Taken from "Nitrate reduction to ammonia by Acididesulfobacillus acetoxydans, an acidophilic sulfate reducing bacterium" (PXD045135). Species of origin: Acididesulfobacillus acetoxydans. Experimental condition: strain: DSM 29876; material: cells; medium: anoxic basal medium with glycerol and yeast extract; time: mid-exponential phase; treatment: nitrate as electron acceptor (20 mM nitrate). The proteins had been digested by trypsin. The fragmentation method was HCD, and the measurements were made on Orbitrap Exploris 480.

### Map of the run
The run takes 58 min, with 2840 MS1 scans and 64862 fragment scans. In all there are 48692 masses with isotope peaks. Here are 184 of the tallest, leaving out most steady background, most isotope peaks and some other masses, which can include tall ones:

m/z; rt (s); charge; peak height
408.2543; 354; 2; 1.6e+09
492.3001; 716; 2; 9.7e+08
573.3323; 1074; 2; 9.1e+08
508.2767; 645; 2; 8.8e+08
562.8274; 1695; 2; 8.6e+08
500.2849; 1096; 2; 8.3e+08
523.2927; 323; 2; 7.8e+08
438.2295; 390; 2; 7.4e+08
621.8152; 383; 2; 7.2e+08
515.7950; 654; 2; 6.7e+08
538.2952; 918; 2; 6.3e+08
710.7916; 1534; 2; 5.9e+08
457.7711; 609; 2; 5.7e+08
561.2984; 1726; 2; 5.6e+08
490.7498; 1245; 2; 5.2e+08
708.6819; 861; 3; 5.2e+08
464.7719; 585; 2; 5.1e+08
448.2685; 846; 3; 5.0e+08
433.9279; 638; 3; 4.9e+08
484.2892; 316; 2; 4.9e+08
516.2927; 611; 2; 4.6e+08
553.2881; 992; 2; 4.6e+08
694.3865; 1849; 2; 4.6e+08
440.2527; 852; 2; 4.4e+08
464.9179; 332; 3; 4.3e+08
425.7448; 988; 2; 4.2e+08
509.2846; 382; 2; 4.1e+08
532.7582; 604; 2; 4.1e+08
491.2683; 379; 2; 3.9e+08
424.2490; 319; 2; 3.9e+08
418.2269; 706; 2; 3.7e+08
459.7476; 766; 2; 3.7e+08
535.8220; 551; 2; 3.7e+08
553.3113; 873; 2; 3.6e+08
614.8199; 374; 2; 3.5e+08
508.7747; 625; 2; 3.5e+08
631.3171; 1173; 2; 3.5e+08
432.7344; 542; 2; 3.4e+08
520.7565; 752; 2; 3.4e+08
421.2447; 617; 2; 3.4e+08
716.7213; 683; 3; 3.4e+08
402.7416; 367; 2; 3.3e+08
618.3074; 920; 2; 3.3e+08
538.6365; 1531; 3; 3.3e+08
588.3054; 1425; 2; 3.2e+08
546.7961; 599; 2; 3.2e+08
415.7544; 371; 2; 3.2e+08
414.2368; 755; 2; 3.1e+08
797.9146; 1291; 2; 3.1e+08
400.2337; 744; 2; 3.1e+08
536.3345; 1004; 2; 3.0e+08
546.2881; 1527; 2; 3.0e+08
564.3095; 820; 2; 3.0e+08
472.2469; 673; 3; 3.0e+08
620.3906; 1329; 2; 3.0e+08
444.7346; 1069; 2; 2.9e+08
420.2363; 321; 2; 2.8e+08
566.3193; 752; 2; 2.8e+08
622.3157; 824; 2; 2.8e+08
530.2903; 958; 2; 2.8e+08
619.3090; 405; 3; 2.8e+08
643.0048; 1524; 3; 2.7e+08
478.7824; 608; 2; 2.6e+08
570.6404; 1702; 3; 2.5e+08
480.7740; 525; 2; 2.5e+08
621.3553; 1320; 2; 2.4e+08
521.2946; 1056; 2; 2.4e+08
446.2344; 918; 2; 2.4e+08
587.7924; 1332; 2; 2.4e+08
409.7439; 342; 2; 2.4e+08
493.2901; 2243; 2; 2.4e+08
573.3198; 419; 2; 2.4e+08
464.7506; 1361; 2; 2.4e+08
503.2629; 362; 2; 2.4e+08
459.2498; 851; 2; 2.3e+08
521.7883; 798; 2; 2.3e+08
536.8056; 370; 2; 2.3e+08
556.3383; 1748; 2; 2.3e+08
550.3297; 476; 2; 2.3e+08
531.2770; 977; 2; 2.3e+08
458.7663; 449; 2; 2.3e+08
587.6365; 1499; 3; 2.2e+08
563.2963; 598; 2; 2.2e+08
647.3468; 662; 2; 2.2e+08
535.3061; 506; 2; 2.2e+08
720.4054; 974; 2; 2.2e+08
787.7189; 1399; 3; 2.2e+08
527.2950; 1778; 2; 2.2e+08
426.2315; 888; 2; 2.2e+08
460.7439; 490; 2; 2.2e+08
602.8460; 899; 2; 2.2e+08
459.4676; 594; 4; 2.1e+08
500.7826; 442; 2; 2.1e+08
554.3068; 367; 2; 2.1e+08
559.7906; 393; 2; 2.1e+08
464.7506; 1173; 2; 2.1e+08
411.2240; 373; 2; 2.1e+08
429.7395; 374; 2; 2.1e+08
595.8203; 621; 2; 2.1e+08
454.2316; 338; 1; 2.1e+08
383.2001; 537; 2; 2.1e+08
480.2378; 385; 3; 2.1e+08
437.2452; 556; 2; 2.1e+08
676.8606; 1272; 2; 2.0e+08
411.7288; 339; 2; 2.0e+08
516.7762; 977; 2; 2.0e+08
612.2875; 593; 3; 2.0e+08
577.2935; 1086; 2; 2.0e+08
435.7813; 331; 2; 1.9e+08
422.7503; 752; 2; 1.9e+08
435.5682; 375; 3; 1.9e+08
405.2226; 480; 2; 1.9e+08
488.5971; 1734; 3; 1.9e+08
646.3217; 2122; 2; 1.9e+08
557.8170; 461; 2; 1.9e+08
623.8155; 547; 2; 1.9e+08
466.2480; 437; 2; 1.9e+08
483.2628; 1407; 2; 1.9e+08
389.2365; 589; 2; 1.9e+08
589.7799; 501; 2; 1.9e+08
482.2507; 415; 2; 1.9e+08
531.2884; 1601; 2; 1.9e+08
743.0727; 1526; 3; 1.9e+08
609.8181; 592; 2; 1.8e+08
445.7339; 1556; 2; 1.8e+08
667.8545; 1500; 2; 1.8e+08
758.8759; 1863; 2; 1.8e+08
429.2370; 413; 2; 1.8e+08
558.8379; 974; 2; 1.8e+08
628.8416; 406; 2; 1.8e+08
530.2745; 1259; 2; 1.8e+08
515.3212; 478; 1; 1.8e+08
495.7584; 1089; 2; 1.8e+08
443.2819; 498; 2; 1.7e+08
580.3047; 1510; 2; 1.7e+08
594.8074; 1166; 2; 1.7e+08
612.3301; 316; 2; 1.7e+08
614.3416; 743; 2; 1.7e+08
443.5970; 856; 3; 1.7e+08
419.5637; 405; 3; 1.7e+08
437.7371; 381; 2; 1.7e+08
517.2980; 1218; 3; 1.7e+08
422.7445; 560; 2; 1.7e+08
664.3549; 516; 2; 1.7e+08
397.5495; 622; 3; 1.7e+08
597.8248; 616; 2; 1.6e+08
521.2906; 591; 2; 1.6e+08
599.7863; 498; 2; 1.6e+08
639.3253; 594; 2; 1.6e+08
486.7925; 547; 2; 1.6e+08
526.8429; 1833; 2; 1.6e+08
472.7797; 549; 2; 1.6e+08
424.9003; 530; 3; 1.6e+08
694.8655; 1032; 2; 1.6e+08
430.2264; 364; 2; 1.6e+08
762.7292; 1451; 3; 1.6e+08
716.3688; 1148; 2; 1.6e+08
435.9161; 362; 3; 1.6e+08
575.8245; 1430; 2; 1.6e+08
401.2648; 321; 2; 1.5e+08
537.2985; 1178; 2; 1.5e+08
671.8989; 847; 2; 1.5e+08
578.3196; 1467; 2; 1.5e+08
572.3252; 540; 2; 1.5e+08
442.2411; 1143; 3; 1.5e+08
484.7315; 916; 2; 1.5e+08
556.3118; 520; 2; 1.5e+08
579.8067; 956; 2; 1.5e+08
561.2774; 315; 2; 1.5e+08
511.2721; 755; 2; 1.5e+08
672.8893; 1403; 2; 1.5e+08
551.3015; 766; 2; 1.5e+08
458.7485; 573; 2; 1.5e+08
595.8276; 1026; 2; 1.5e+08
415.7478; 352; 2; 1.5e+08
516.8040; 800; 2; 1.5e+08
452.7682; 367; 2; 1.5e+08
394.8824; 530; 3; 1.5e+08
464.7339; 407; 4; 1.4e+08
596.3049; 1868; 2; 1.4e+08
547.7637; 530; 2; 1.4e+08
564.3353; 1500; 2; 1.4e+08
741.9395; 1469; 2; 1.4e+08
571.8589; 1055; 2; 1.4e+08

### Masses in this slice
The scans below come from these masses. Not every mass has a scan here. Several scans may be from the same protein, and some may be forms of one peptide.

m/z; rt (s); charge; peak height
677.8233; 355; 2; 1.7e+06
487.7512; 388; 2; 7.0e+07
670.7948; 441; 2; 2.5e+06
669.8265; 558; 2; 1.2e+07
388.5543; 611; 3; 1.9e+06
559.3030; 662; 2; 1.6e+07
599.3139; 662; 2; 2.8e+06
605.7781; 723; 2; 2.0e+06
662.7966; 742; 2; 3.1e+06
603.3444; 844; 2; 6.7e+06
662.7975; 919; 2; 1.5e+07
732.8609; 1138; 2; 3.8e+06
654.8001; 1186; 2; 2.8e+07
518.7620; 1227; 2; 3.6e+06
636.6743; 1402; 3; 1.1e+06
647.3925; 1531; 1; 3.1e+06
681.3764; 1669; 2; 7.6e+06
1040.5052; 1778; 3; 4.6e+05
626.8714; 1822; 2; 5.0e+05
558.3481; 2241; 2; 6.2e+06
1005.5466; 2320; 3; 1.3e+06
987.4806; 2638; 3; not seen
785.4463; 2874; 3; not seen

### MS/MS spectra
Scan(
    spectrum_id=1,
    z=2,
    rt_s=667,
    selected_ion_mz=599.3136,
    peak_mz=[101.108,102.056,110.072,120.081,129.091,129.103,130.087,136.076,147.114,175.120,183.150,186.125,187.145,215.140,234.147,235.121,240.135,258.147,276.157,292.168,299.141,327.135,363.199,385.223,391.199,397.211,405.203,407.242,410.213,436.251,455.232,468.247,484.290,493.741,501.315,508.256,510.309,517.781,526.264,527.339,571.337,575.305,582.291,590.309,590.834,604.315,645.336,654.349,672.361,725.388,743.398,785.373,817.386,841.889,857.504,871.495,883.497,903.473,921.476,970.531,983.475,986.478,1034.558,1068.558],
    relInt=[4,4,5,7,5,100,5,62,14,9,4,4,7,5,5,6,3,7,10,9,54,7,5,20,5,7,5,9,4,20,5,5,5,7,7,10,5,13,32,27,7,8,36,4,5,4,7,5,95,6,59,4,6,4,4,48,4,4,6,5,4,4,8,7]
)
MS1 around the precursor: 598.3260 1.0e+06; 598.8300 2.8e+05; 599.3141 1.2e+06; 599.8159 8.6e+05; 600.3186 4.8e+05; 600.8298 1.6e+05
Possible peptides:
- YYKAPGLEEK (confidence 99%)
From: Molybdate/tungstate-binding protein WtpA (DEACI_1418, A0A8S0X4U6)
Ion assignments:
101.108 → K immonium
102.056 → E immonium
129.103 → y1-H2O
130.087 → y1-NH3
136.076 → Y immonium
147.114 → y1
258.147 → y2-H2O
276.157 → y2
292.168 → internal YK
299.141 → a2
327.135 → b2
363.199 → y7-H2O²⁺
397.211 → internal PGLE
405.203 → y3
436.251 → y8²⁺
455.232 → b3
508.256 → b4-H2O
517.781 → y9²⁺
526.264 → b4
575.305 → y5
590.309 → p-H2O²⁺
654.349 → y6-H2O
672.361 → y6
725.388 → y7-H2O
743.398 → y7
871.495 → y8
1034.558 → y9

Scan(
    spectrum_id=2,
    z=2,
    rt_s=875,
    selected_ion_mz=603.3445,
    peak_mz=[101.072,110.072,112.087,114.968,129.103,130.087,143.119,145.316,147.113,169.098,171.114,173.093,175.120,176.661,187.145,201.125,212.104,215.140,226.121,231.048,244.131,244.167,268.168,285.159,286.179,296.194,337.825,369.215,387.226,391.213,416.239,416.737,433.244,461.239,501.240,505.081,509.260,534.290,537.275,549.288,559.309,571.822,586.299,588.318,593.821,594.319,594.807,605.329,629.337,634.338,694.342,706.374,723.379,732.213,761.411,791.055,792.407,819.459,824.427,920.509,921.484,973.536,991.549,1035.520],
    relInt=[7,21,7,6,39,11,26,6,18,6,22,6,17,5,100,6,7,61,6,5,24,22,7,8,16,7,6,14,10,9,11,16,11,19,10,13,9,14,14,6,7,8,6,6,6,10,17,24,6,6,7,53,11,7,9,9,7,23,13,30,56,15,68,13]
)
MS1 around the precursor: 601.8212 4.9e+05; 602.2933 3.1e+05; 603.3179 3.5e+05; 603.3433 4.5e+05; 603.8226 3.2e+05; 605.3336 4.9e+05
Possible peptides:
- TLATLTATGQTK (confidence 99%)
From: Acetylornithine aminotransferase (argD, A0A8S0W224)
Ion assignments:
101.072 → Q immonium
129.103 → y1-H2O
130.087 → y1-NH3
147.113 → y1
173.093 → internal AT
187.145 → a2
215.140 → b2
268.168 → b3-H2O
286.179 → b3
369.215 → b4-H2O
387.226 → b4
433.244 → y4
534.290 → y5
605.329 → y6
706.374 → y7
819.459 → y8
920.509 → y9
973.536 → y10-H2O
991.549 → y10
Another precursor seems to contribute: AVNPTSVMGTTK [z=2] - b2 171.114, b3 285.159, y5 537.275, y7 723.379, y8 824.427, y10 1035.520

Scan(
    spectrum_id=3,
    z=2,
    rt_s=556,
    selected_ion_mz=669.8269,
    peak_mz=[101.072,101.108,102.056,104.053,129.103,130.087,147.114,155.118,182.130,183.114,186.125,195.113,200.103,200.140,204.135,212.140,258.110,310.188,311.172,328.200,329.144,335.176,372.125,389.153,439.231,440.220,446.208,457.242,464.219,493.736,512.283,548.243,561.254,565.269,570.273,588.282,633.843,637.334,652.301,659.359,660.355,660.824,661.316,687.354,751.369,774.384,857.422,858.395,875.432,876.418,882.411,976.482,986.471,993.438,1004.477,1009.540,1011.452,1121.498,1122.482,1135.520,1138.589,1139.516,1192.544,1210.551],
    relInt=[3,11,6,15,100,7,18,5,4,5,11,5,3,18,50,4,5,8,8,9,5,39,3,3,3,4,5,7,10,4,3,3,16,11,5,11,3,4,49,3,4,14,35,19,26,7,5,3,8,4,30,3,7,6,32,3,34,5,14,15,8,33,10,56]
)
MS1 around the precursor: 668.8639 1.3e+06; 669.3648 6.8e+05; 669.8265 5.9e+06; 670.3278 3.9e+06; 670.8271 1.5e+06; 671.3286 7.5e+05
Possible peptides:
- KAQEMVSTEMGK (confidence 99%)
From: Nucleoid-associated protein DEACI_0491 (DEACI_0491, A0A8S0XUY3)
Ion assignments:
101.072 → Q immonium
101.108 → a1
102.056 → E immonium
104.053 → M immonium
129.103 → y1-H2O
130.087 → y1-NH3
147.114 → y1
182.130 → b2-H2O
183.114 → b2-NH3
186.125 → y2-H2O
200.103 → internal AQ
200.140 → b2
204.135 → y2
258.110 → internal QE
310.188 → b3-H2O
311.172 → b3-NH3
328.200 → b3
329.144 → internal AQE
335.176 → y3
389.153 → internal QEM
439.231 → b4-H2O
440.220 → b4-NH3
446.208 → y4-H2O
457.242 → b4
464.219 → y4
493.736 → b9-H2O²⁺
548.243 → y5-NH3
561.254 → y10-H2O²⁺
565.269 → y5
570.273 → b5-H2O
588.282 → b5
652.301 → y6
659.359 → a6
660.824 → p-H2O²⁺
661.316 → p-NH3²⁺
687.354 → b6
751.369 → y7
774.384 → b7
857.422 → b8-H2O
875.432 → b8
882.411 → y8
976.482 → a9
986.471 → b9-H2O
993.438 → y9-H2O
1004.477 → b9
1011.452 → y9
1121.498 → y10-H2O
1122.482 → y10-NH3
1135.520 → b10
1139.516 → y10
1192.544 → b11
1210.551 → y11

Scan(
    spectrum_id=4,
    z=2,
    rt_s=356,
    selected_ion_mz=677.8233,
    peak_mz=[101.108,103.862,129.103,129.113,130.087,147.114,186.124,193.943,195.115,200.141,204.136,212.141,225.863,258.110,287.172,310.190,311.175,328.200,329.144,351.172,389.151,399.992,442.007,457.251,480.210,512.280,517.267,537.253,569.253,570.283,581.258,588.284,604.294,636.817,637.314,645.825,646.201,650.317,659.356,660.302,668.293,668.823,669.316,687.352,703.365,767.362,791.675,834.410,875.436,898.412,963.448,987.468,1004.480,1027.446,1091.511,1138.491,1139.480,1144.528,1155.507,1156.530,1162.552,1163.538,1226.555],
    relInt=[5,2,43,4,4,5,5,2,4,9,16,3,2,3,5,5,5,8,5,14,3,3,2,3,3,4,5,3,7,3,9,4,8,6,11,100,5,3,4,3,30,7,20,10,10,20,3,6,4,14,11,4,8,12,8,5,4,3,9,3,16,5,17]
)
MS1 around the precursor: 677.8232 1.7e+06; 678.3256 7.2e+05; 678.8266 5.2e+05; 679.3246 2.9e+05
Relative to scan 3, the neutral mass is about 15.99 Da heavier. The peaks in common include scan 3's b3, b4, b5, b6, b8, b9, y1 and y2. Moved by the same mass: scan 3's y3 to 351.172, y4 to 480.210, y5 to 581.258, y6 to 668.293, y7 to 767.362.
Possible peptides:
- KAQEMVSTEM[+15.9949]GK (confidence 99%)
From: Nucleoid-associated protein DEACI_0491 (DEACI_0491, A0A8S0XUY3)
Ion assignments:
101.108 → a1
129.103 → y1-H2O
130.087 → y1-NH3
147.114 → y1
186.124 → y2-H2O
200.141 → b2
204.136 → y2
258.110 → internal QE
287.172 → y3-CH4SO
310.190 → b3-H2O
311.175 → b3-NH3
328.200 → b3
329.144 → internal AQE
351.172 → y3
389.151 → internal QEM
457.251 → b4
480.210 → y4
517.267 → y5-CH4SO
569.253 → y10-H2O²⁺
570.283 → b5-H2O
581.258 → y5
588.284 → b5
604.294 → y6-CH4SO
645.825 → p-CH4SO²⁺
659.356 → a6
668.293 → y6
668.823 → p-H2O²⁺
669.316 → p-NH3²⁺
687.352 → b6
703.365 → y7-CH4SO
767.362 → y7
834.410 → y8-CH4SO
875.436 → b8
898.412 → y8
963.448 → y9-CH4SO
1004.480 → b9
1027.446 → y9
1091.511 → y10-CH4SO
1138.491 → y10-NH3
1155.507 → y10
1162.552 → y11-CH4SO
1226.555 → y11

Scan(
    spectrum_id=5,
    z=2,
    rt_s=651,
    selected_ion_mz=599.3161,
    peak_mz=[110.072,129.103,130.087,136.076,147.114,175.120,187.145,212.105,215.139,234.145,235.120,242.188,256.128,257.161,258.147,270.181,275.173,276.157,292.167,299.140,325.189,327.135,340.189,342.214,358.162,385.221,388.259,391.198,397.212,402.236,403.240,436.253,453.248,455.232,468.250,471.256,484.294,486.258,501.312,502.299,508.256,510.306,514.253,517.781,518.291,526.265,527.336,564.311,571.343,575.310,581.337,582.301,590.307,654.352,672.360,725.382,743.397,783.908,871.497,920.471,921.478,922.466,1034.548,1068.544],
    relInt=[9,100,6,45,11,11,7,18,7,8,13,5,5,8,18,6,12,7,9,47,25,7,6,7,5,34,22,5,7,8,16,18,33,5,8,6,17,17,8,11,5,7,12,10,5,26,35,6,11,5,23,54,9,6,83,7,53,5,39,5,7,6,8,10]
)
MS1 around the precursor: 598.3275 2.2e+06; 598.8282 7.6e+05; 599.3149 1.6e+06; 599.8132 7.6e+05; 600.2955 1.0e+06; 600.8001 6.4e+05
The same precursor as scan 1 and at about the same time. The peaks in common include scan 1's y2, y5, y6, y7, y8, y8²⁺, y9 and y9²⁺.
Possible peptides:
- YYKAPGLEEK (confidence 99%)
From: Molybdate/tungstate-binding protein WtpA (DEACI_1418, A0A8S0X4U6)
Ion assignments:
129.103 → y1-H2O
130.087 → y1-NH3
136.076 → Y immonium
147.114 → y1
258.147 → y2-H2O
276.157 → y2
292.167 → internal YK
299.140 → a2
327.135 → b2
397.212 → b7²⁺
436.253 → y8²⁺
455.232 → b3
508.256 → b4-H2O
517.781 → y9²⁺
518.291 → y4
526.265 → b4
575.310 → y5
590.307 → p-H2O²⁺
654.352 → y6-H2O
672.360 → y6
725.382 → y7-H2O
743.397 → y7
871.497 → y8
922.466 → b8
1034.548 → y9

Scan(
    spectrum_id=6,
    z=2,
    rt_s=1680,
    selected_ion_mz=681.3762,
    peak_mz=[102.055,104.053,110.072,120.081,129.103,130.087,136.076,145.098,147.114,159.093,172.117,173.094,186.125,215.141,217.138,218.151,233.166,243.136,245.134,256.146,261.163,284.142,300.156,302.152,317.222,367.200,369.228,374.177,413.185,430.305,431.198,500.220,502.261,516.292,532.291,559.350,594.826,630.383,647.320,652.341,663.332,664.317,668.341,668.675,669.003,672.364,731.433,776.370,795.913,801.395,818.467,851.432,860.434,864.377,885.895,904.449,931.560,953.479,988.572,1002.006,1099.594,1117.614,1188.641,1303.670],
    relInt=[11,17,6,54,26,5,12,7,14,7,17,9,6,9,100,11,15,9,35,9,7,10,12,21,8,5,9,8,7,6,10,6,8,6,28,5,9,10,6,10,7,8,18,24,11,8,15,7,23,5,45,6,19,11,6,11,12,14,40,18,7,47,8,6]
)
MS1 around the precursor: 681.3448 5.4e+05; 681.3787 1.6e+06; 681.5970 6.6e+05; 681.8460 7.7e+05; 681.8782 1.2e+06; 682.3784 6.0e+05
Possible peptides:
- MLEGLSTAELVAK (confidence 99%)
From: Acetylornithine aminotransferase (argD, A0A8S0W224)
Ion assignments:
102.055 → E immonium
104.053 → M immonium
129.103 → y1-H2O
130.087 → y1-NH3
147.114 → y1
215.141 → internal LE-CO
217.138 → a2
218.151 → y2
243.136 → internal LE
245.134 → b2
300.156 → internal LEG
317.222 → y3
374.177 → b3
413.185 → b4-H2O
430.305 → y4
431.198 → b4
559.350 → y5
630.383 → y6
672.364 → p-H2O²⁺
731.433 → y7
818.467 → y8
931.560 → y9
988.572 → y10
1099.594 → y11-H2O
1117.614 → y11
Another precursor seems to contribute: ATFIESAPWESSIDGKVKEDYPPR [z=4] - b2 173.094, y3 369.228, y4 532.291, y5 647.320, y10 1188.641, y11 1303.670

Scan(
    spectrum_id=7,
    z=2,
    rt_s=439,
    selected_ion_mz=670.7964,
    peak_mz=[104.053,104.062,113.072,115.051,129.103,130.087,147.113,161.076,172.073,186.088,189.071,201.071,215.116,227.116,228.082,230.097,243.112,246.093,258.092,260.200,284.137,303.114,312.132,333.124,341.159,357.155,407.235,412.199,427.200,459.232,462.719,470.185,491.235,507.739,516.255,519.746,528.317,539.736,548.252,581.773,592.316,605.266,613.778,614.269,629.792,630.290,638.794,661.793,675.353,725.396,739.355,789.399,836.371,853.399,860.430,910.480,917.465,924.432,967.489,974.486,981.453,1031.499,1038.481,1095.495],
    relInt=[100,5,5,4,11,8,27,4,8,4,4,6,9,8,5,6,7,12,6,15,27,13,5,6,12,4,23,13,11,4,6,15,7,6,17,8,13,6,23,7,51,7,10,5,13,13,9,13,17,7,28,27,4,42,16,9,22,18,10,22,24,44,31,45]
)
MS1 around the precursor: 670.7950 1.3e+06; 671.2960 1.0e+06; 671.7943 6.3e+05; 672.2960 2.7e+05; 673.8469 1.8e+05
Possible peptides:
- GGMGGGANM[+15.9949]GQM[+15.9949]LK (confidence 99%)
From: Nucleoid-associated protein DEACI_0491 (DEACI_0491, A0A8S0XUY3)
Ion assignments:
104.053 → M immonium
115.051 → b2
129.103 → y1-H2O
130.087 → y1-NH3
147.113 → y1
161.076 → internal GM-CO
172.073 → internal GGG
186.088 → internal AN
189.071 → internal GM
228.082 → b3-H2O
243.112 → internal GAN
246.093 → b3
260.200 → y2
303.114 → b4
333.124 → internal ANM[+15.9949]
407.235 → y3
427.200 → y7²⁺
459.232 → y9-CH4SO²⁺
462.719 → y8²⁺
470.185 → b7-H2O
491.235 → y9²⁺
516.255 → y11-CH4SO²⁺
519.746 → y10²⁺
528.317 → y5-CH4SO
539.736 → y11-NH3²⁺
548.252 → y11²⁺
581.773 → y12-CH4SO²⁺
592.316 → y5
605.266 → y12-NH3²⁺
613.778 → y12²⁺
638.794 → p-CH4SO²⁺
661.793 → p-H2O²⁺
675.353 → y6-CH4SO
739.355 → y6
789.399 → y7-CH4SO
836.371 → y7-NH3
853.399 → y7
860.430 → y8-CH4SO
924.432 → y8
974.486 → y10-CH4SO
981.453 → y9
1031.499 → y11-CH4SO
1038.481 → y10
1095.495 → y11

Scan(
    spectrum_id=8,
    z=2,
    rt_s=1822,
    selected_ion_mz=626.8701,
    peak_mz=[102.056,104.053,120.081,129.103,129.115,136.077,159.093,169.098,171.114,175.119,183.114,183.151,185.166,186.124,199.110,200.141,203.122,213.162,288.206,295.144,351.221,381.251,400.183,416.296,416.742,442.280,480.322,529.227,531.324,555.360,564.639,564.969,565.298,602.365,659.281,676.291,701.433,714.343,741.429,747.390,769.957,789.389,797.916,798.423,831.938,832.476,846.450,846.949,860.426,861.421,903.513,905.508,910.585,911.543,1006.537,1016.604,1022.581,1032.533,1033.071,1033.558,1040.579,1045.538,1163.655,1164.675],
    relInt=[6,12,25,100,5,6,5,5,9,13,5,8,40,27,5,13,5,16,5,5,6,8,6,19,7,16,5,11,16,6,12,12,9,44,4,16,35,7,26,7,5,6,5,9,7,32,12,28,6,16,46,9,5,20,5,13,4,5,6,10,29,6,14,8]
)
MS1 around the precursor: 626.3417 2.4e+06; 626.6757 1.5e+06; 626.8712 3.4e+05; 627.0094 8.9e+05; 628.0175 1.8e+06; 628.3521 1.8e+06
Possible peptides:
- LVEGLGEIPGLR (confidence 99%)
From: Threonylcarbamoyladenosine tRNA methylthiotransferase MtaB (DEACI_1268, A0A8S0X7Q8)
Ion assignments:
102.056 → E immonium
129.115 → R immonium
175.119 → y1
185.166 → a2
213.162 → b2
288.206 → y2
442.280 → y4
555.360 → y5
741.429 → y7
911.543 → y9
1022.581 → y10-H2O
1040.579 → y10
Another precursor seems to contribute: GKPTNSEFIAMVADKLR [z=3] - b2 186.124, y4 531.324, y5 602.365, y6 701.433, b7 714.343, y7 832.476, y8 903.513, y9 1016.604, b10 1045.538

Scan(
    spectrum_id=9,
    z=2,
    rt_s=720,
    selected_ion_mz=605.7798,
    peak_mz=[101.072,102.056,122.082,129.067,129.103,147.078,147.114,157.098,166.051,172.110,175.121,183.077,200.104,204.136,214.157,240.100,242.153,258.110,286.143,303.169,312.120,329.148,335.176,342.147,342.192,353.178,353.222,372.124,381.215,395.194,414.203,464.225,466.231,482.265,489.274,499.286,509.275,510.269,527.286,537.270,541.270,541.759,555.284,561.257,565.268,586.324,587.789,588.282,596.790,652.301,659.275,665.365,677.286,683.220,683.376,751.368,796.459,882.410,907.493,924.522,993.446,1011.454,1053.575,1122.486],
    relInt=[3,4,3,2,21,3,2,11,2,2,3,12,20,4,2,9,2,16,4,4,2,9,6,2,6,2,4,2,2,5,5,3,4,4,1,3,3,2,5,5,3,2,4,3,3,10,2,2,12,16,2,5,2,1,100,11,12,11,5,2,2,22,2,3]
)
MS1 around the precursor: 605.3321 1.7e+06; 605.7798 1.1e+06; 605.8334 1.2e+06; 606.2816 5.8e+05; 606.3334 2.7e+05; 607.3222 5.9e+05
Compared with scan 3, the neutral mass is about 128.09 Da lighter. Recurring here: that scan's y2, y3, y4, y5, y6, y7, y8 and y9. Shifted by that mass: scan 3's b3 to 200.104 (b2 here), b4 to 329.148 (b3 here).
Possible peptides:
- AQEMVSTEMGK (confidence 99%)
From: Nucleoid-associated protein DEACI_0491 (DEACI_0491, A0A8S0XUY3)
Ion assignments:
101.072 → Q immonium
102.056 → E immonium
129.103 → y1-H2O
147.114 → y1
172.110 → a2
183.077 → b2-NH3
200.104 → b2
204.136 → y2
312.120 → b3-NH3
329.148 → b3
335.176 → y3
464.225 → y4
561.257 → y10-H2O²⁺
565.268 → y5
652.301 → y6
751.368 → y7
882.410 → y8
993.446 → y9-H2O
1011.454 → y9
1122.486 → y10-NH3
Another precursor seems to contribute: GVEQLPPAEAAK [z=2] - b2 157.098, b3 286.143, b4 414.203, b5 527.286, y6 586.324, y7 683.376, y8 796.459, y9 924.522

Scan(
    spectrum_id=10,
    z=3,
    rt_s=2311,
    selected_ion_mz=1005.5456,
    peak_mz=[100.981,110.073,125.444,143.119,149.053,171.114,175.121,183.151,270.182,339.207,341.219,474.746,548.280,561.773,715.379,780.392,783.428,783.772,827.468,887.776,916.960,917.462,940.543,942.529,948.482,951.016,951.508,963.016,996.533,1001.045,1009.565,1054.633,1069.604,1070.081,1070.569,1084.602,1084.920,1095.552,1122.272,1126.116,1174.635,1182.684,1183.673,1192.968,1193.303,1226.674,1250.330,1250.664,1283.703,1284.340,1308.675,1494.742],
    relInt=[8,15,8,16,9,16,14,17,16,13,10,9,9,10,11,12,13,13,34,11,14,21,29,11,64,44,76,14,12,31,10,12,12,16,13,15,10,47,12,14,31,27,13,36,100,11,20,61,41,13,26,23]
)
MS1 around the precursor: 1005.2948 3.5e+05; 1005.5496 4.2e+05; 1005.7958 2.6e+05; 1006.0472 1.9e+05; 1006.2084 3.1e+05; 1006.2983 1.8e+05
Possible peptides:
- VNEKTAALLIEPIQGEGGVFPASEEFLR (confidence 90%)
From: Acetylornithine aminotransferase (argD, A0A8S0W224)
Ion assignments:
175.121 → y1
339.207 → internal PIQ
474.746 → y8²⁺
548.280 → y9²⁺
780.392 → y6
827.468 → b8
916.960 → y17²⁺
917.462 → y17²⁺ M+1
940.543 → b9
948.482 → y8
951.508 → b19-H2O²⁺
1095.552 → y9
1182.684 → b11
1308.675 → y12
1494.742 → y14

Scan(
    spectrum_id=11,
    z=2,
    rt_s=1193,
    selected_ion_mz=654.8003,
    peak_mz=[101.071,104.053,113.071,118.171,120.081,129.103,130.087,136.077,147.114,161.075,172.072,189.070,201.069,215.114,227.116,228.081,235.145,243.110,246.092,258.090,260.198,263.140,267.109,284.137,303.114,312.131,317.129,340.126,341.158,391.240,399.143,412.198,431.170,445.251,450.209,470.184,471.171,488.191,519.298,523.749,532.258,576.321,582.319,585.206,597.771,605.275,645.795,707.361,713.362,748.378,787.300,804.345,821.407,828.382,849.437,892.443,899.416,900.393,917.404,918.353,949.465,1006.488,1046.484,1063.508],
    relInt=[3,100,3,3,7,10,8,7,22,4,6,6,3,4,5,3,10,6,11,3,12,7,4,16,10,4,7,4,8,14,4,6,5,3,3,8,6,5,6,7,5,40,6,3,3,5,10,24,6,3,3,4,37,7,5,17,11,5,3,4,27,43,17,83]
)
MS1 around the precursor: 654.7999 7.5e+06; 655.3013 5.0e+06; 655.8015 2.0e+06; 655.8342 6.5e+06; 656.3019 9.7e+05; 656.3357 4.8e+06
Compared with scan 7, this peptide measures about 31.99 Da lighter. Recurring here: that scan's b3, b4, y1 and y2. Moved by the same mass: that scan's y6 to 707.361, y7 to 821.407, y8 to 892.443, y9 to 949.465, y10 to 1006.488.
Possible peptides:
- GGMGGGANMGQMLK (confidence 99%)
From: Nucleoid-associated protein DEACI_0491 (DEACI_0491, A0A8S0XUY3)
Ion assignments:
101.071 → Q immonium
104.053 → M immonium
129.103 → y1-H2O
130.087 → y1-NH3
147.114 → y1
161.075 → internal GM-CO
172.072 → internal GGG
189.070 → internal GM
228.081 → b3-H2O
243.110 → internal GAN
246.092 → b3
260.198 → y2
303.114 → b4
317.129 → internal ANM
391.240 → y3
399.143 → b6-H2O
431.170 → internal NMGQ
470.184 → b7-H2O
488.191 → b7
519.298 → y4
523.749 → y11-NH3²⁺
532.258 → y11²⁺
576.321 → y5
645.795 → p-H2O²⁺
707.361 → y6
821.407 → y7
892.443 → y8
918.353 → b11
949.465 → y9
1006.488 → y10
1046.484 → y11-NH3
1063.508 → y11

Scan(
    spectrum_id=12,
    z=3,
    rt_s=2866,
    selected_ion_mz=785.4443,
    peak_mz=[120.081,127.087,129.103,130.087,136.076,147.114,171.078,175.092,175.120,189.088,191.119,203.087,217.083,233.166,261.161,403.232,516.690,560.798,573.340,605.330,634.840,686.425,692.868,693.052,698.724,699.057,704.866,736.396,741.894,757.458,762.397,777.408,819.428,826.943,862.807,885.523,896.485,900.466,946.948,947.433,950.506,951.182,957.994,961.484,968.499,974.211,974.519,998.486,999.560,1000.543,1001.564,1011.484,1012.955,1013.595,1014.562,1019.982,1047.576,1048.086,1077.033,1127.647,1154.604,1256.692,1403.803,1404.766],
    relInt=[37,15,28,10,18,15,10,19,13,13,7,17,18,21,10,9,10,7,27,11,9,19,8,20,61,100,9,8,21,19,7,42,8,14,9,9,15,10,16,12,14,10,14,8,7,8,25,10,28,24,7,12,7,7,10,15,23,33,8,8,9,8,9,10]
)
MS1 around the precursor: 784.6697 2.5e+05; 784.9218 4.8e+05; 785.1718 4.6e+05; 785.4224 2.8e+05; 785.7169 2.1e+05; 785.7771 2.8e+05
Possible peptides:
- FLPPLTVSKEEIDQALGILDR (confidence 90%)
From: Acetylornithine aminotransferase (argD, A0A8S0W224)
Ion assignments:
120.081 → F immonium
175.120 → y1
233.166 → a2
261.161 → b2
403.232 → y3
573.340 → y5
686.425 → y6
698.724 → y19³⁺
699.057 → y19³⁺ M+1
741.894 → y13-NH3²⁺
757.458 → y7
885.523 → y8
1000.543 → y9
1047.576 → y19²⁺
1048.086 → y19²⁺ M+1

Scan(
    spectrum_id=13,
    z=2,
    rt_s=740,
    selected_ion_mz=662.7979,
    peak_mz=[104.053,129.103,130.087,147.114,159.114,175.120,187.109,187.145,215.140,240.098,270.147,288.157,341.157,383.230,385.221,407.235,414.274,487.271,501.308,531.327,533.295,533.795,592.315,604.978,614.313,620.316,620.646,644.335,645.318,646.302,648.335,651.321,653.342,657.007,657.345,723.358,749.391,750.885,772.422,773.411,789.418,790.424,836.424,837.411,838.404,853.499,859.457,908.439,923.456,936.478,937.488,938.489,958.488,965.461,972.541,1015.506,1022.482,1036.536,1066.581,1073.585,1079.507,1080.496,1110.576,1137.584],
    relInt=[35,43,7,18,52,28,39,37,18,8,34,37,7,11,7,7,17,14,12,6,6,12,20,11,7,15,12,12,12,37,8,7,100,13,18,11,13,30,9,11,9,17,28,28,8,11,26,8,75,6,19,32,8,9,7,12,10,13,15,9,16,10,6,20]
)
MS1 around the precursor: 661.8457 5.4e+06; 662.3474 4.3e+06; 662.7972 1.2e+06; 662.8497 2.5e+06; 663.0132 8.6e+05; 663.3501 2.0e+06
Compared with scan 7, this peptide measures about 16.00 Da lighter. Shared peaks include scan 7's y1, y3 and y5. Moved by the same mass: that scan's y6 to 723.358, y8 to 908.439, y9 to 965.461, y10 to 1022.482, y11 to 1079.507.
Possible peptides:
- GGMGGGANMGQM[+15.9949]LK (confidence 90%)
From: Nucleoid-associated protein DEACI_0491 (DEACI_0491, A0A8S0XUY3)
Ion assignments:
104.053 → M immonium
129.103 → y1-H2O
130.087 → y1-NH3
147.114 → y1
407.235 → y3
592.315 → y5
723.358 → y6
908.439 → y8
958.488 → y10-CH4SO
965.461 → y9
1015.506 → y11-CH4SO
1022.482 → y10
1079.507 → y11
Another precursor seems to contribute: SVTLSSTM[+15.9949]SPAVK [z=2] - b2 187.109, b3 288.157, y4 414.274, y5 501.308, y7 749.391, y8 836.424, y9 923.456, y10 1036.536, y11 1137.584

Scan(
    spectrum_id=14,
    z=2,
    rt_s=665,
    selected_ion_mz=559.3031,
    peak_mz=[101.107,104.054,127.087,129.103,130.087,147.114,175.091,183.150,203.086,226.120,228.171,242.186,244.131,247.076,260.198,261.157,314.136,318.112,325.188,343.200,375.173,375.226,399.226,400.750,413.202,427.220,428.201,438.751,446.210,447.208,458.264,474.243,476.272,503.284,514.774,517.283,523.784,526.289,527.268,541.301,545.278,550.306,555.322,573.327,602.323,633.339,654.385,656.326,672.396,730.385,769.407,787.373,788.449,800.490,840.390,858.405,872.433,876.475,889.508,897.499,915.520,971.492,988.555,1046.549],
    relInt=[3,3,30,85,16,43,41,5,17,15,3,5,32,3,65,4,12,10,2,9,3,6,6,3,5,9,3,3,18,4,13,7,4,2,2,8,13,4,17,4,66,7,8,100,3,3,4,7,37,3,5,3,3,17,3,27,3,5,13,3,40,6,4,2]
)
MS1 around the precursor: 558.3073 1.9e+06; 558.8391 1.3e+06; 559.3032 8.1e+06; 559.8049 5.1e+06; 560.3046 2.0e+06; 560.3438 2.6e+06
Possible peptides:
- AMDKVPTDIK (confidence 99%)
From: Molybdate/tungstate-binding protein WtpA (DEACI_1418, A0A8S0X4U6)
Ion assignments:
101.107 → K immonium
104.054 → M immonium
129.103 → y1-H2O
130.087 → y1-NH3
147.114 → y1
175.091 → a2
203.086 → b2
228.171 → internal KV
242.186 → y2-H2O
244.131 → internal DK
247.076 → internal MD
260.198 → y2
314.136 → internal PTD
318.112 → b3
343.200 → internal DKV
375.173 → internal MDK
375.226 → y3
400.750 → y7²⁺
427.220 → internal PTDI
428.201 → b4-H2O
446.210 → b4
458.264 → y8²⁺
474.243 → internal MDKV
476.272 → y4
514.774 → y9-H2O²⁺
517.283 → a5
523.784 → y9²⁺
527.268 → b5-H2O
545.278 → b5
555.322 → y5-H2O
573.327 → y5
654.385 → y6-H2O
672.396 → y6
800.490 → y7
840.390 → b8-H2O
858.405 → b8
915.520 → y8
971.492 → b9

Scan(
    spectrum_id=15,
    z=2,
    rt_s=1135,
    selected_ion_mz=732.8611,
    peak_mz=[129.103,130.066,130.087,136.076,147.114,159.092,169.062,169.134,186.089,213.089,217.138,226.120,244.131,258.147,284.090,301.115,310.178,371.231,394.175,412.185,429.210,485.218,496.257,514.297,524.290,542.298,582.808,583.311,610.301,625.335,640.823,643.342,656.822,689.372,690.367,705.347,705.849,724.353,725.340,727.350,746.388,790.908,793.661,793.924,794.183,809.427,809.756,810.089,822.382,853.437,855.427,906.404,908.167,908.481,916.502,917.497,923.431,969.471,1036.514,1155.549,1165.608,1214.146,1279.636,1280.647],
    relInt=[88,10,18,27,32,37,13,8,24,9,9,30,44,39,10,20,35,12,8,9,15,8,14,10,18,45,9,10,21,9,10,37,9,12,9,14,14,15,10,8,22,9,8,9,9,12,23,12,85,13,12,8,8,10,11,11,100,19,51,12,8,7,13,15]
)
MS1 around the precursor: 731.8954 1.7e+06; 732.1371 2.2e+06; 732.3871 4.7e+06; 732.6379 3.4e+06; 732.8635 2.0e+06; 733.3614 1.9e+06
Possible peptides:
- GQDKITPDNWYK (confidence 99%)
From: Molybdate/tungstate-binding protein WtpA (DEACI_1418, A0A8S0X4U6)
Ion assignments:
129.103 → y1-H2O
130.087 → y1-NH3
136.076 → Y immonium
147.114 → y1
159.092 → W immonium
169.062 → b2-NH3
186.089 → b2
213.089 → internal PD
244.131 → internal DK
284.090 → b3-NH3
301.115 → b3
310.178 → y2
412.185 → b4-NH3
429.210 → b4
496.257 → y3
514.297 → a5
524.290 → b5-H2O
542.298 → b5
582.808 → y9²⁺
583.311 → y9²⁺ M+1
610.301 → y4
625.335 → b6-H2O
643.342 → b6
724.353 → p-NH3²⁺
822.382 → y6
855.427 → b8
906.404 → y7-NH3
923.431 → y7
969.471 → b9
1036.514 → y8
1155.549 → b10
1279.636 → y10
1280.647 → y10 M+1
Another precursor seems to contribute: SGIIMPDTAKEKPQEGEVVAVGPGKMEK [z=4] - b3 258.147, b4 371.231, y6 689.372, y7 746.388, y9 916.502

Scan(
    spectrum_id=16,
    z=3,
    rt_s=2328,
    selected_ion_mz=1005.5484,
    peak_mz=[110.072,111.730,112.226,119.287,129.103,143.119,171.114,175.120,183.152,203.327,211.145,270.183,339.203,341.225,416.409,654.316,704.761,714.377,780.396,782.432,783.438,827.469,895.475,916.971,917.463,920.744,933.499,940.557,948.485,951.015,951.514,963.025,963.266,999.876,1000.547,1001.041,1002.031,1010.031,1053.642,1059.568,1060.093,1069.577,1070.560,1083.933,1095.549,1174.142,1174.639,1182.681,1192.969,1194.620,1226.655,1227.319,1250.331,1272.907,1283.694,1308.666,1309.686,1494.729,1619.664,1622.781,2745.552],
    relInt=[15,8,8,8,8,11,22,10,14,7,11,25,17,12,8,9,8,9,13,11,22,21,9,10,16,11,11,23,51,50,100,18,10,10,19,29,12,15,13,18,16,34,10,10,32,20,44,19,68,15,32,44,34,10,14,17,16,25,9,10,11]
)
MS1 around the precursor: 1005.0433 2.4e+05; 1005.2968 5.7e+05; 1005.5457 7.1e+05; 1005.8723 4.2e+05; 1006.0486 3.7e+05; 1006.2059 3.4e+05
The same precursor as scan 10 and at about the same time. The peaks in common include that scan's b11, y1, y6, y8, y9, y12, y14 and y17²⁺.
Possible peptides:
- VNEKTAALLIEPIQGEGGVFPASEEFLR (confidence 90%)
From: Acetylornithine aminotransferase (argD, A0A8S0W224)
Ion assignments:
175.120 → y1
339.203 → internal PIQ
714.377 → b7
780.396 → y6
827.469 → b8
916.971 → y17²⁺
940.557 → b9
948.485 → y8
951.514 → b19-H2O²⁺
999.876 → p-NH3³⁺
1053.642 → b10
1095.549 → y9
1182.681 → b11
1194.620 → y10
1308.666 → y12
1494.729 → y14
1622.781 → y15

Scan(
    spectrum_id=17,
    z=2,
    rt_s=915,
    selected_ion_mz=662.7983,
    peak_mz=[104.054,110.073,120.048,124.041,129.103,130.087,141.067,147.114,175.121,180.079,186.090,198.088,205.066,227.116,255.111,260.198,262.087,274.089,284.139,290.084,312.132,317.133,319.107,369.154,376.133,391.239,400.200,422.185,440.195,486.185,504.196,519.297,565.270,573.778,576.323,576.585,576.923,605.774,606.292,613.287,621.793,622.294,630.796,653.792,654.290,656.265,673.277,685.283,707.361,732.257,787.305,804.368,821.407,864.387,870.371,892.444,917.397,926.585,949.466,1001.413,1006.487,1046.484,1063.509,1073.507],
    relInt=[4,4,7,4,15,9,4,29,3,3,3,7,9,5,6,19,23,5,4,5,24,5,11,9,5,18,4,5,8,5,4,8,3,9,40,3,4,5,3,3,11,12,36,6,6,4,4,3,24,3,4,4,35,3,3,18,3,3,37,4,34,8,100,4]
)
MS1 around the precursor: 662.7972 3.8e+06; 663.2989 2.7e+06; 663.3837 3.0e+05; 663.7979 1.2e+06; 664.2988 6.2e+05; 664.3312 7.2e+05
Against scan 7, this peptide measures about 16.00 Da lighter. Recurring here: that scan's y1 and y2. Moved by the same mass, divided by the ion's charge: scan 7's y3 to 391.239, y5 to 576.323, y12²⁺ to 605.774.
Possible peptides:
- GGM[+15.9949]GGGANMGQMLK (confidence 99%)
From: Nucleoid-associated protein DEACI_0491 (DEACI_0491, A0A8S0XUY3)
Ion assignments:
104.054 → M immonium
129.103 → y1-H2O
130.087 → y1-NH3
147.114 → y1
186.090 → internal AN
198.088 → b3-CH4SO
205.066 → internal GM[+15.9949]
255.111 → b4-CH4SO
260.198 → y2
262.087 → b3
312.132 → b5-CH4SO
319.107 → b4
369.154 → b6-CH4SO
376.133 → b5
391.239 → y3
440.195 → b7-CH4SO
486.185 → b7-H2O
504.196 → b7
519.297 → y4
573.778 → y12-CH4SO²⁺
576.323 → y5
605.774 → y12²⁺
630.796 → p-CH4SO²⁺
653.792 → p-H2O²⁺
654.290 → p-NH3²⁺
707.361 → y6
821.407 → y7
892.444 → y8
949.466 → y9
1006.487 → y10
1046.484 → y11-NH3
1063.509 → y11

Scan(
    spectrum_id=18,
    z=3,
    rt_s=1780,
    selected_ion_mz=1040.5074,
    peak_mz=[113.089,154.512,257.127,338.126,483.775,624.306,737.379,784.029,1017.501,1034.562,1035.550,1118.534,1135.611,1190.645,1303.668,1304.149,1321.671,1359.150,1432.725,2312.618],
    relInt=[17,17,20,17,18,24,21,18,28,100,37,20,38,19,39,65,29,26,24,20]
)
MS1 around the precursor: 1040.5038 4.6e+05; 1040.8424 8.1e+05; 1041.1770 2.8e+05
Possible peptides:
- AGQEQGWEISRADGLAEGETPVTLYQEGK (confidence 90%)
From: Methylated-DNA--protein-cysteine methyltransferase (DEACI_1070, A0A8S0XVN8)
Ion assignments:
257.127 → b3
624.306 → y5
737.379 → y6
1034.562 → y9
1135.611 → y10
1303.668 → y12-H2O
1321.671 → y12
1359.150 → y25-NH3²⁺
1432.725 → y13-H2O

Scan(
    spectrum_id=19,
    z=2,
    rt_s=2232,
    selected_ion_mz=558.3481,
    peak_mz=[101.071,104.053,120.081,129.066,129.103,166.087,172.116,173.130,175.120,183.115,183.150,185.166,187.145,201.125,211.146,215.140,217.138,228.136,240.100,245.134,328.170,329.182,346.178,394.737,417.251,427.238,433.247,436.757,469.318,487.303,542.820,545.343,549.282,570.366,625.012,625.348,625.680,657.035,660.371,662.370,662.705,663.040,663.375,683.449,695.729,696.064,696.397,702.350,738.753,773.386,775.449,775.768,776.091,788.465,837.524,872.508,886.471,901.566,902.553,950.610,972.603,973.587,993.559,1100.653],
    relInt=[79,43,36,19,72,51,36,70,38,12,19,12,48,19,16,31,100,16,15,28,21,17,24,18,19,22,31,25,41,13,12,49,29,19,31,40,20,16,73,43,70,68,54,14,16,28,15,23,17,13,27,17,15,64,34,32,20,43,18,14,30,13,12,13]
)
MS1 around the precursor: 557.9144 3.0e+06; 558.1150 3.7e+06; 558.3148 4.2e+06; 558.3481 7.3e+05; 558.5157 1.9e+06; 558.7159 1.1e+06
Possible peptides:
- LTGGLKIPGLF (confidence 99%)
From: Nucleoid-associated protein DEACI_0491 (DEACI_0491, A0A8S0XUY3)
Ion assignments:
120.081 → F immonium
166.087 → y1
187.145 → a2
215.140 → b2
329.182 → b4
433.247 → y4
570.366 → b6
683.449 → b7
837.524 → b9
901.566 → y9
950.610 → b10
Another precursor seems to contribute: MITVQQVITDRDTLAQALKDKIER [z=5] - y1 175.120, b2 245.134, y3 417.251, y4 545.343, y5 660.371, y6 788.465, y9 1100.653

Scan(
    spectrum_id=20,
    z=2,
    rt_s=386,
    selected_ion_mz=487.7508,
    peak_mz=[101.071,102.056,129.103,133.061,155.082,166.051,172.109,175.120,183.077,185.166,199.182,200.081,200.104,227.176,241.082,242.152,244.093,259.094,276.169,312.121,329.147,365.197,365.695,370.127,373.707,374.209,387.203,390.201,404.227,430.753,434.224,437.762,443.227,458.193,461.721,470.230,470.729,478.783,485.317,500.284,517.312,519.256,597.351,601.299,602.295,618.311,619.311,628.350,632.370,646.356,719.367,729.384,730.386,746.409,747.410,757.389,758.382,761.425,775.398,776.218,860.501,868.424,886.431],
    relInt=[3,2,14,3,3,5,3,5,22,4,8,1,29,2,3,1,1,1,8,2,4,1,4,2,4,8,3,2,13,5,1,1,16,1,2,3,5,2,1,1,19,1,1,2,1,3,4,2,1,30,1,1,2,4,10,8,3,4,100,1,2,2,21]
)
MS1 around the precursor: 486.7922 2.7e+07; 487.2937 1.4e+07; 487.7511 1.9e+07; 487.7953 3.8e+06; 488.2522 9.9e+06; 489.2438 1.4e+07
Possible peptides:
- AQEELQTR (confidence 99%)
From: Nucleoid-associated protein DEACI_0491 (DEACI_0491, A0A8S0XUY3)
Ion assignments:
101.071 → Q immonium
102.056 → E immonium
172.109 → a2
175.120 → y1
183.077 → b2-NH3
200.104 → b2
241.082 → internal EE-H2O
242.152 → internal LQ
259.094 → internal EE
276.169 → y2
312.121 → b3-NH3
329.147 → b3
387.203 → y3-NH3
404.227 → y3
443.227 → y7-H2O²⁺
458.193 → b4
500.284 → y4-NH3
517.312 → y4
628.350 → y5-H2O
646.356 → y5
757.389 → y6-H2O
775.398 → y6
886.431 → y7-NH3

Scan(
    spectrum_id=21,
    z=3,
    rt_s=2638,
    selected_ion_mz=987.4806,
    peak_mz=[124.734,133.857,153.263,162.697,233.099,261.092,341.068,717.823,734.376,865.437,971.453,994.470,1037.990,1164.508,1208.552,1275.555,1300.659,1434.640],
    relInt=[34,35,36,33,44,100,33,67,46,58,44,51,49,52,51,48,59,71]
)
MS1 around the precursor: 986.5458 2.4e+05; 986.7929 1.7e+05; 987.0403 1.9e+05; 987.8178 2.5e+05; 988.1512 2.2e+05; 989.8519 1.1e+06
Possible peptides:
- MELEGLTIKPEAVDPEDVEMLEDMVK (confidence 60%)
From: Nucleoid-associated protein DEACI_0491 (DEACI_0491, A0A8S0XUY3), if the peptide is right
Ion assignments:
233.099 → a2
261.092 → b2
717.823 → y12²⁺
734.376 → y6
994.470 → y8
1208.552 → y10
1434.640 → y12

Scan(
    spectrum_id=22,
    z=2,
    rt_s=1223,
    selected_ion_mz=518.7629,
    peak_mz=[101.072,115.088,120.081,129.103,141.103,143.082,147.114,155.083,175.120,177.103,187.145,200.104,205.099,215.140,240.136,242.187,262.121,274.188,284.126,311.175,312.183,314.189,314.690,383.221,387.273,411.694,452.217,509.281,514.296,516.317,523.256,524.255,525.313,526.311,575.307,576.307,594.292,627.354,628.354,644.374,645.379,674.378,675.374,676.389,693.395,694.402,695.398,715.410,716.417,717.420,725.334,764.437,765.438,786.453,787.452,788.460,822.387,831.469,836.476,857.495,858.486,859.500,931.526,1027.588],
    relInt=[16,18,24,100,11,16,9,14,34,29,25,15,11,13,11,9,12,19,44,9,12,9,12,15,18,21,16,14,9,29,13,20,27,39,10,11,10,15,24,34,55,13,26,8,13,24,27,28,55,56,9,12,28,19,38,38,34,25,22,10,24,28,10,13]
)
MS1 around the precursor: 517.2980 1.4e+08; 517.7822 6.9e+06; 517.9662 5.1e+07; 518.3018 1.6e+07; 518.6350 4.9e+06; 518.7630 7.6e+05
Relative to scan 15, this peptide measures about 428.20 Da lighter. Recurring here: scan 15's y1 and y6. Moved by the same mass: that scan's b6 to 215.140 (b2 here).
Possible peptides:
- ITPDNWYK (confidence 90%)
From: Molybdate/tungstate-binding protein WtpA (DEACI_1418, A0A8S0X4U6)
Ion assignments:
129.103 → y1-H2O
147.114 → y1
187.145 → a2
215.140 → b2
411.694 → y6²⁺
523.256 → b5-H2O
725.334 → y5
822.387 → y6
Another precursor seems to contribute: KIPGEPAAAAQELVR [z=3] - y1 175.120, b2 242.187, y2 274.188, y3 387.273, y4 516.317, b7 693.395, b8 764.437, y7 786.453, y8 857.495

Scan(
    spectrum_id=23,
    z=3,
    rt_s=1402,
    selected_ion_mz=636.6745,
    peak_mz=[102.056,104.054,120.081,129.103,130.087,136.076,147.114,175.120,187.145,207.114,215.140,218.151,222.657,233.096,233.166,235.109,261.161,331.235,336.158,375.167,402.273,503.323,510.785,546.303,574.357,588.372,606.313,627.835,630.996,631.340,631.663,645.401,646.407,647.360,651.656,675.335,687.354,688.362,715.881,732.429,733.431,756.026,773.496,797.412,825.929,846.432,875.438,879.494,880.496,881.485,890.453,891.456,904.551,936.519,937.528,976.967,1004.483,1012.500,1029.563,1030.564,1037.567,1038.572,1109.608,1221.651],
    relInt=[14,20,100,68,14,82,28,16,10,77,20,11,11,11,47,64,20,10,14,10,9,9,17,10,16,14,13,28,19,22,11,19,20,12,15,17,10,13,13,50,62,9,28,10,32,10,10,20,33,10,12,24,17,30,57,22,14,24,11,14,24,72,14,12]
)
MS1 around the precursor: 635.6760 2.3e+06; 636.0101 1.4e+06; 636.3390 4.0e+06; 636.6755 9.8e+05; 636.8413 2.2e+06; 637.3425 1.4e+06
Against scan 3, this peptide measures about 569.36 Da heavier. Recurring here: scan 3's b6, b8, b9 and y1. Moved by the same mass: scan 3's y2 to 773.496 (y8 here), y3 to 904.551 (y9 here), y6 to 1221.651 (y12 here).
Possible peptides:
- KAQEMVSTEMGKLTGGLK (confidence 90%)
From: Nucleoid-associated protein DEACI_0491 (DEACI_0491, A0A8S0XUY3)
Ion assignments:
102.056 → E immonium
104.054 → M immonium
129.103 → y1-H2O
130.087 → y1-NH3
147.114 → y1
588.372 → y6
630.996 → p-NH3³⁺
687.354 → b6
773.496 → y8
846.432 → y16-NH3²⁺
875.438 → b8
890.453 → y17²⁺
904.551 → y9
1004.483 → b9
1221.651 → y12
Another precursor seems to contribute: YATGFSAATALAK [z=2] - y2 218.151, b2 235.109, y3 331.235, b3 336.158, y4 402.273, y5 503.323, y6 574.357, y7 645.401, y8 732.429, y9 879.494, y10 936.519, y11 1037.567

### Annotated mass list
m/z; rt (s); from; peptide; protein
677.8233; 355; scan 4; KAQEMVSTEM[+15.9949]GK; Nucleoid-associated protein DEACI_0491 (A0A8S0XUY3)
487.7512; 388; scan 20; AQEELQTR; Nucleoid-associated protein DEACI_0491 (A0A8S0XUY3)
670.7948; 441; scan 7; GGMGGGANM[+15.9949]GQM[+15.9949]LK; Nucleoid-associated protein DEACI_0491 (A0A8S0XUY3)
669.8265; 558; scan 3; KAQEMVSTEMGK; Nucleoid-associated protein DEACI_0491 (A0A8S0XUY3)
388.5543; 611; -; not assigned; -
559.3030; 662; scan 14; AMDKVPTDIK; Molybdate/tungstate-binding protein WtpA (A0A8S0X4U6)
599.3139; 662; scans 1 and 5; YYKAPGLEEK; Molybdate/tungstate-binding protein WtpA (A0A8S0X4U6)
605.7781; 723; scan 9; AQEMVSTEMGK; Nucleoid-associated protein DEACI_0491 (A0A8S0XUY3)
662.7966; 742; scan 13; GGMGGGANMGQM[+15.9949]LK; Nucleoid-associated protein DEACI_0491 (A0A8S0XUY3)
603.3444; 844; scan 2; TLATLTATGQTK; argD
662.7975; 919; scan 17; GGM[+15.9949]GGGANMGQMLK; Nucleoid-associated protein DEACI_0491 (A0A8S0XUY3)
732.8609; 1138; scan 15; GQDKITPDNWYK; Molybdate/tungstate-binding protein WtpA (A0A8S0X4U6)
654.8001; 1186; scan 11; GGMGGGANMGQMLK; Nucleoid-associated protein DEACI_0491 (A0A8S0XUY3)
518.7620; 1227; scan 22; ITPDNWYK; Molybdate/tungstate-binding protein WtpA (A0A8S0X4U6)
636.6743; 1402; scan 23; KAQEMVSTEMGKLTGGLK; Nucleoid-associated protein DEACI_0491 (A0A8S0XUY3)
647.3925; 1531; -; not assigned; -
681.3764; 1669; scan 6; MLEGLSTAELVAK; argD
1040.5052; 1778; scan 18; AGQEQGWEISRADGLAEGETPVTLYQEGK; Methylated-DNA--protein-cysteine methyltransferase (A0A8S0XVN8)
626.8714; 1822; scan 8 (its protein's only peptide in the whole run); LVEGLGEIPGLR; Threonylcarbamoyladenosine tRNA methylthiotransferase MtaB (A0A8S0X7Q8) (rests on one peptide)
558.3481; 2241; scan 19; LTGGLKIPGLF; Nucleoid-associated protein DEACI_0491 (A0A8S0XUY3)
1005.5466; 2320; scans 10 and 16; VNEKTAALLIEPIQGEGGVFPASEEFLR; argD
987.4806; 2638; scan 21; MELEGLTIKPEAVDPEDVEMLEDMVK (uncertain); Nucleoid-associated protein DEACI_0491 (A0A8S0XUY3), if the peptide is right
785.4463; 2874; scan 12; FLPPLTVSKEEIDQALGILDR; argD

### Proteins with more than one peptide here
- Scans 1, 5, 14, 15 and 22: 4 peptides of Molybdate/tungstate-binding protein WtpA (DEACI_1418, A0A8S0X4U6). These scans cover residues 157-168, 201-210 and 335-344 of its 352 residues.
- Scans 2, 6, 10, 12 and 16: 4 peptides of Acetylornithine aminotransferase (argD, A0A8S0W224). These scans cover residues 1-13, 146-157, 184-211 and 375-395 of its 402 residues.
- Scans 3, 4, 7, 9, 11, 13, 17, 19, 20 and 23: 6 peptides of Nucleoid-associated protein DEACI_0491 (DEACI_0491, A0A8S0XUY3). These scans cover residues 5-18, 30-37 and 90-112 of its 112 residues. Scan 21 may belong here too.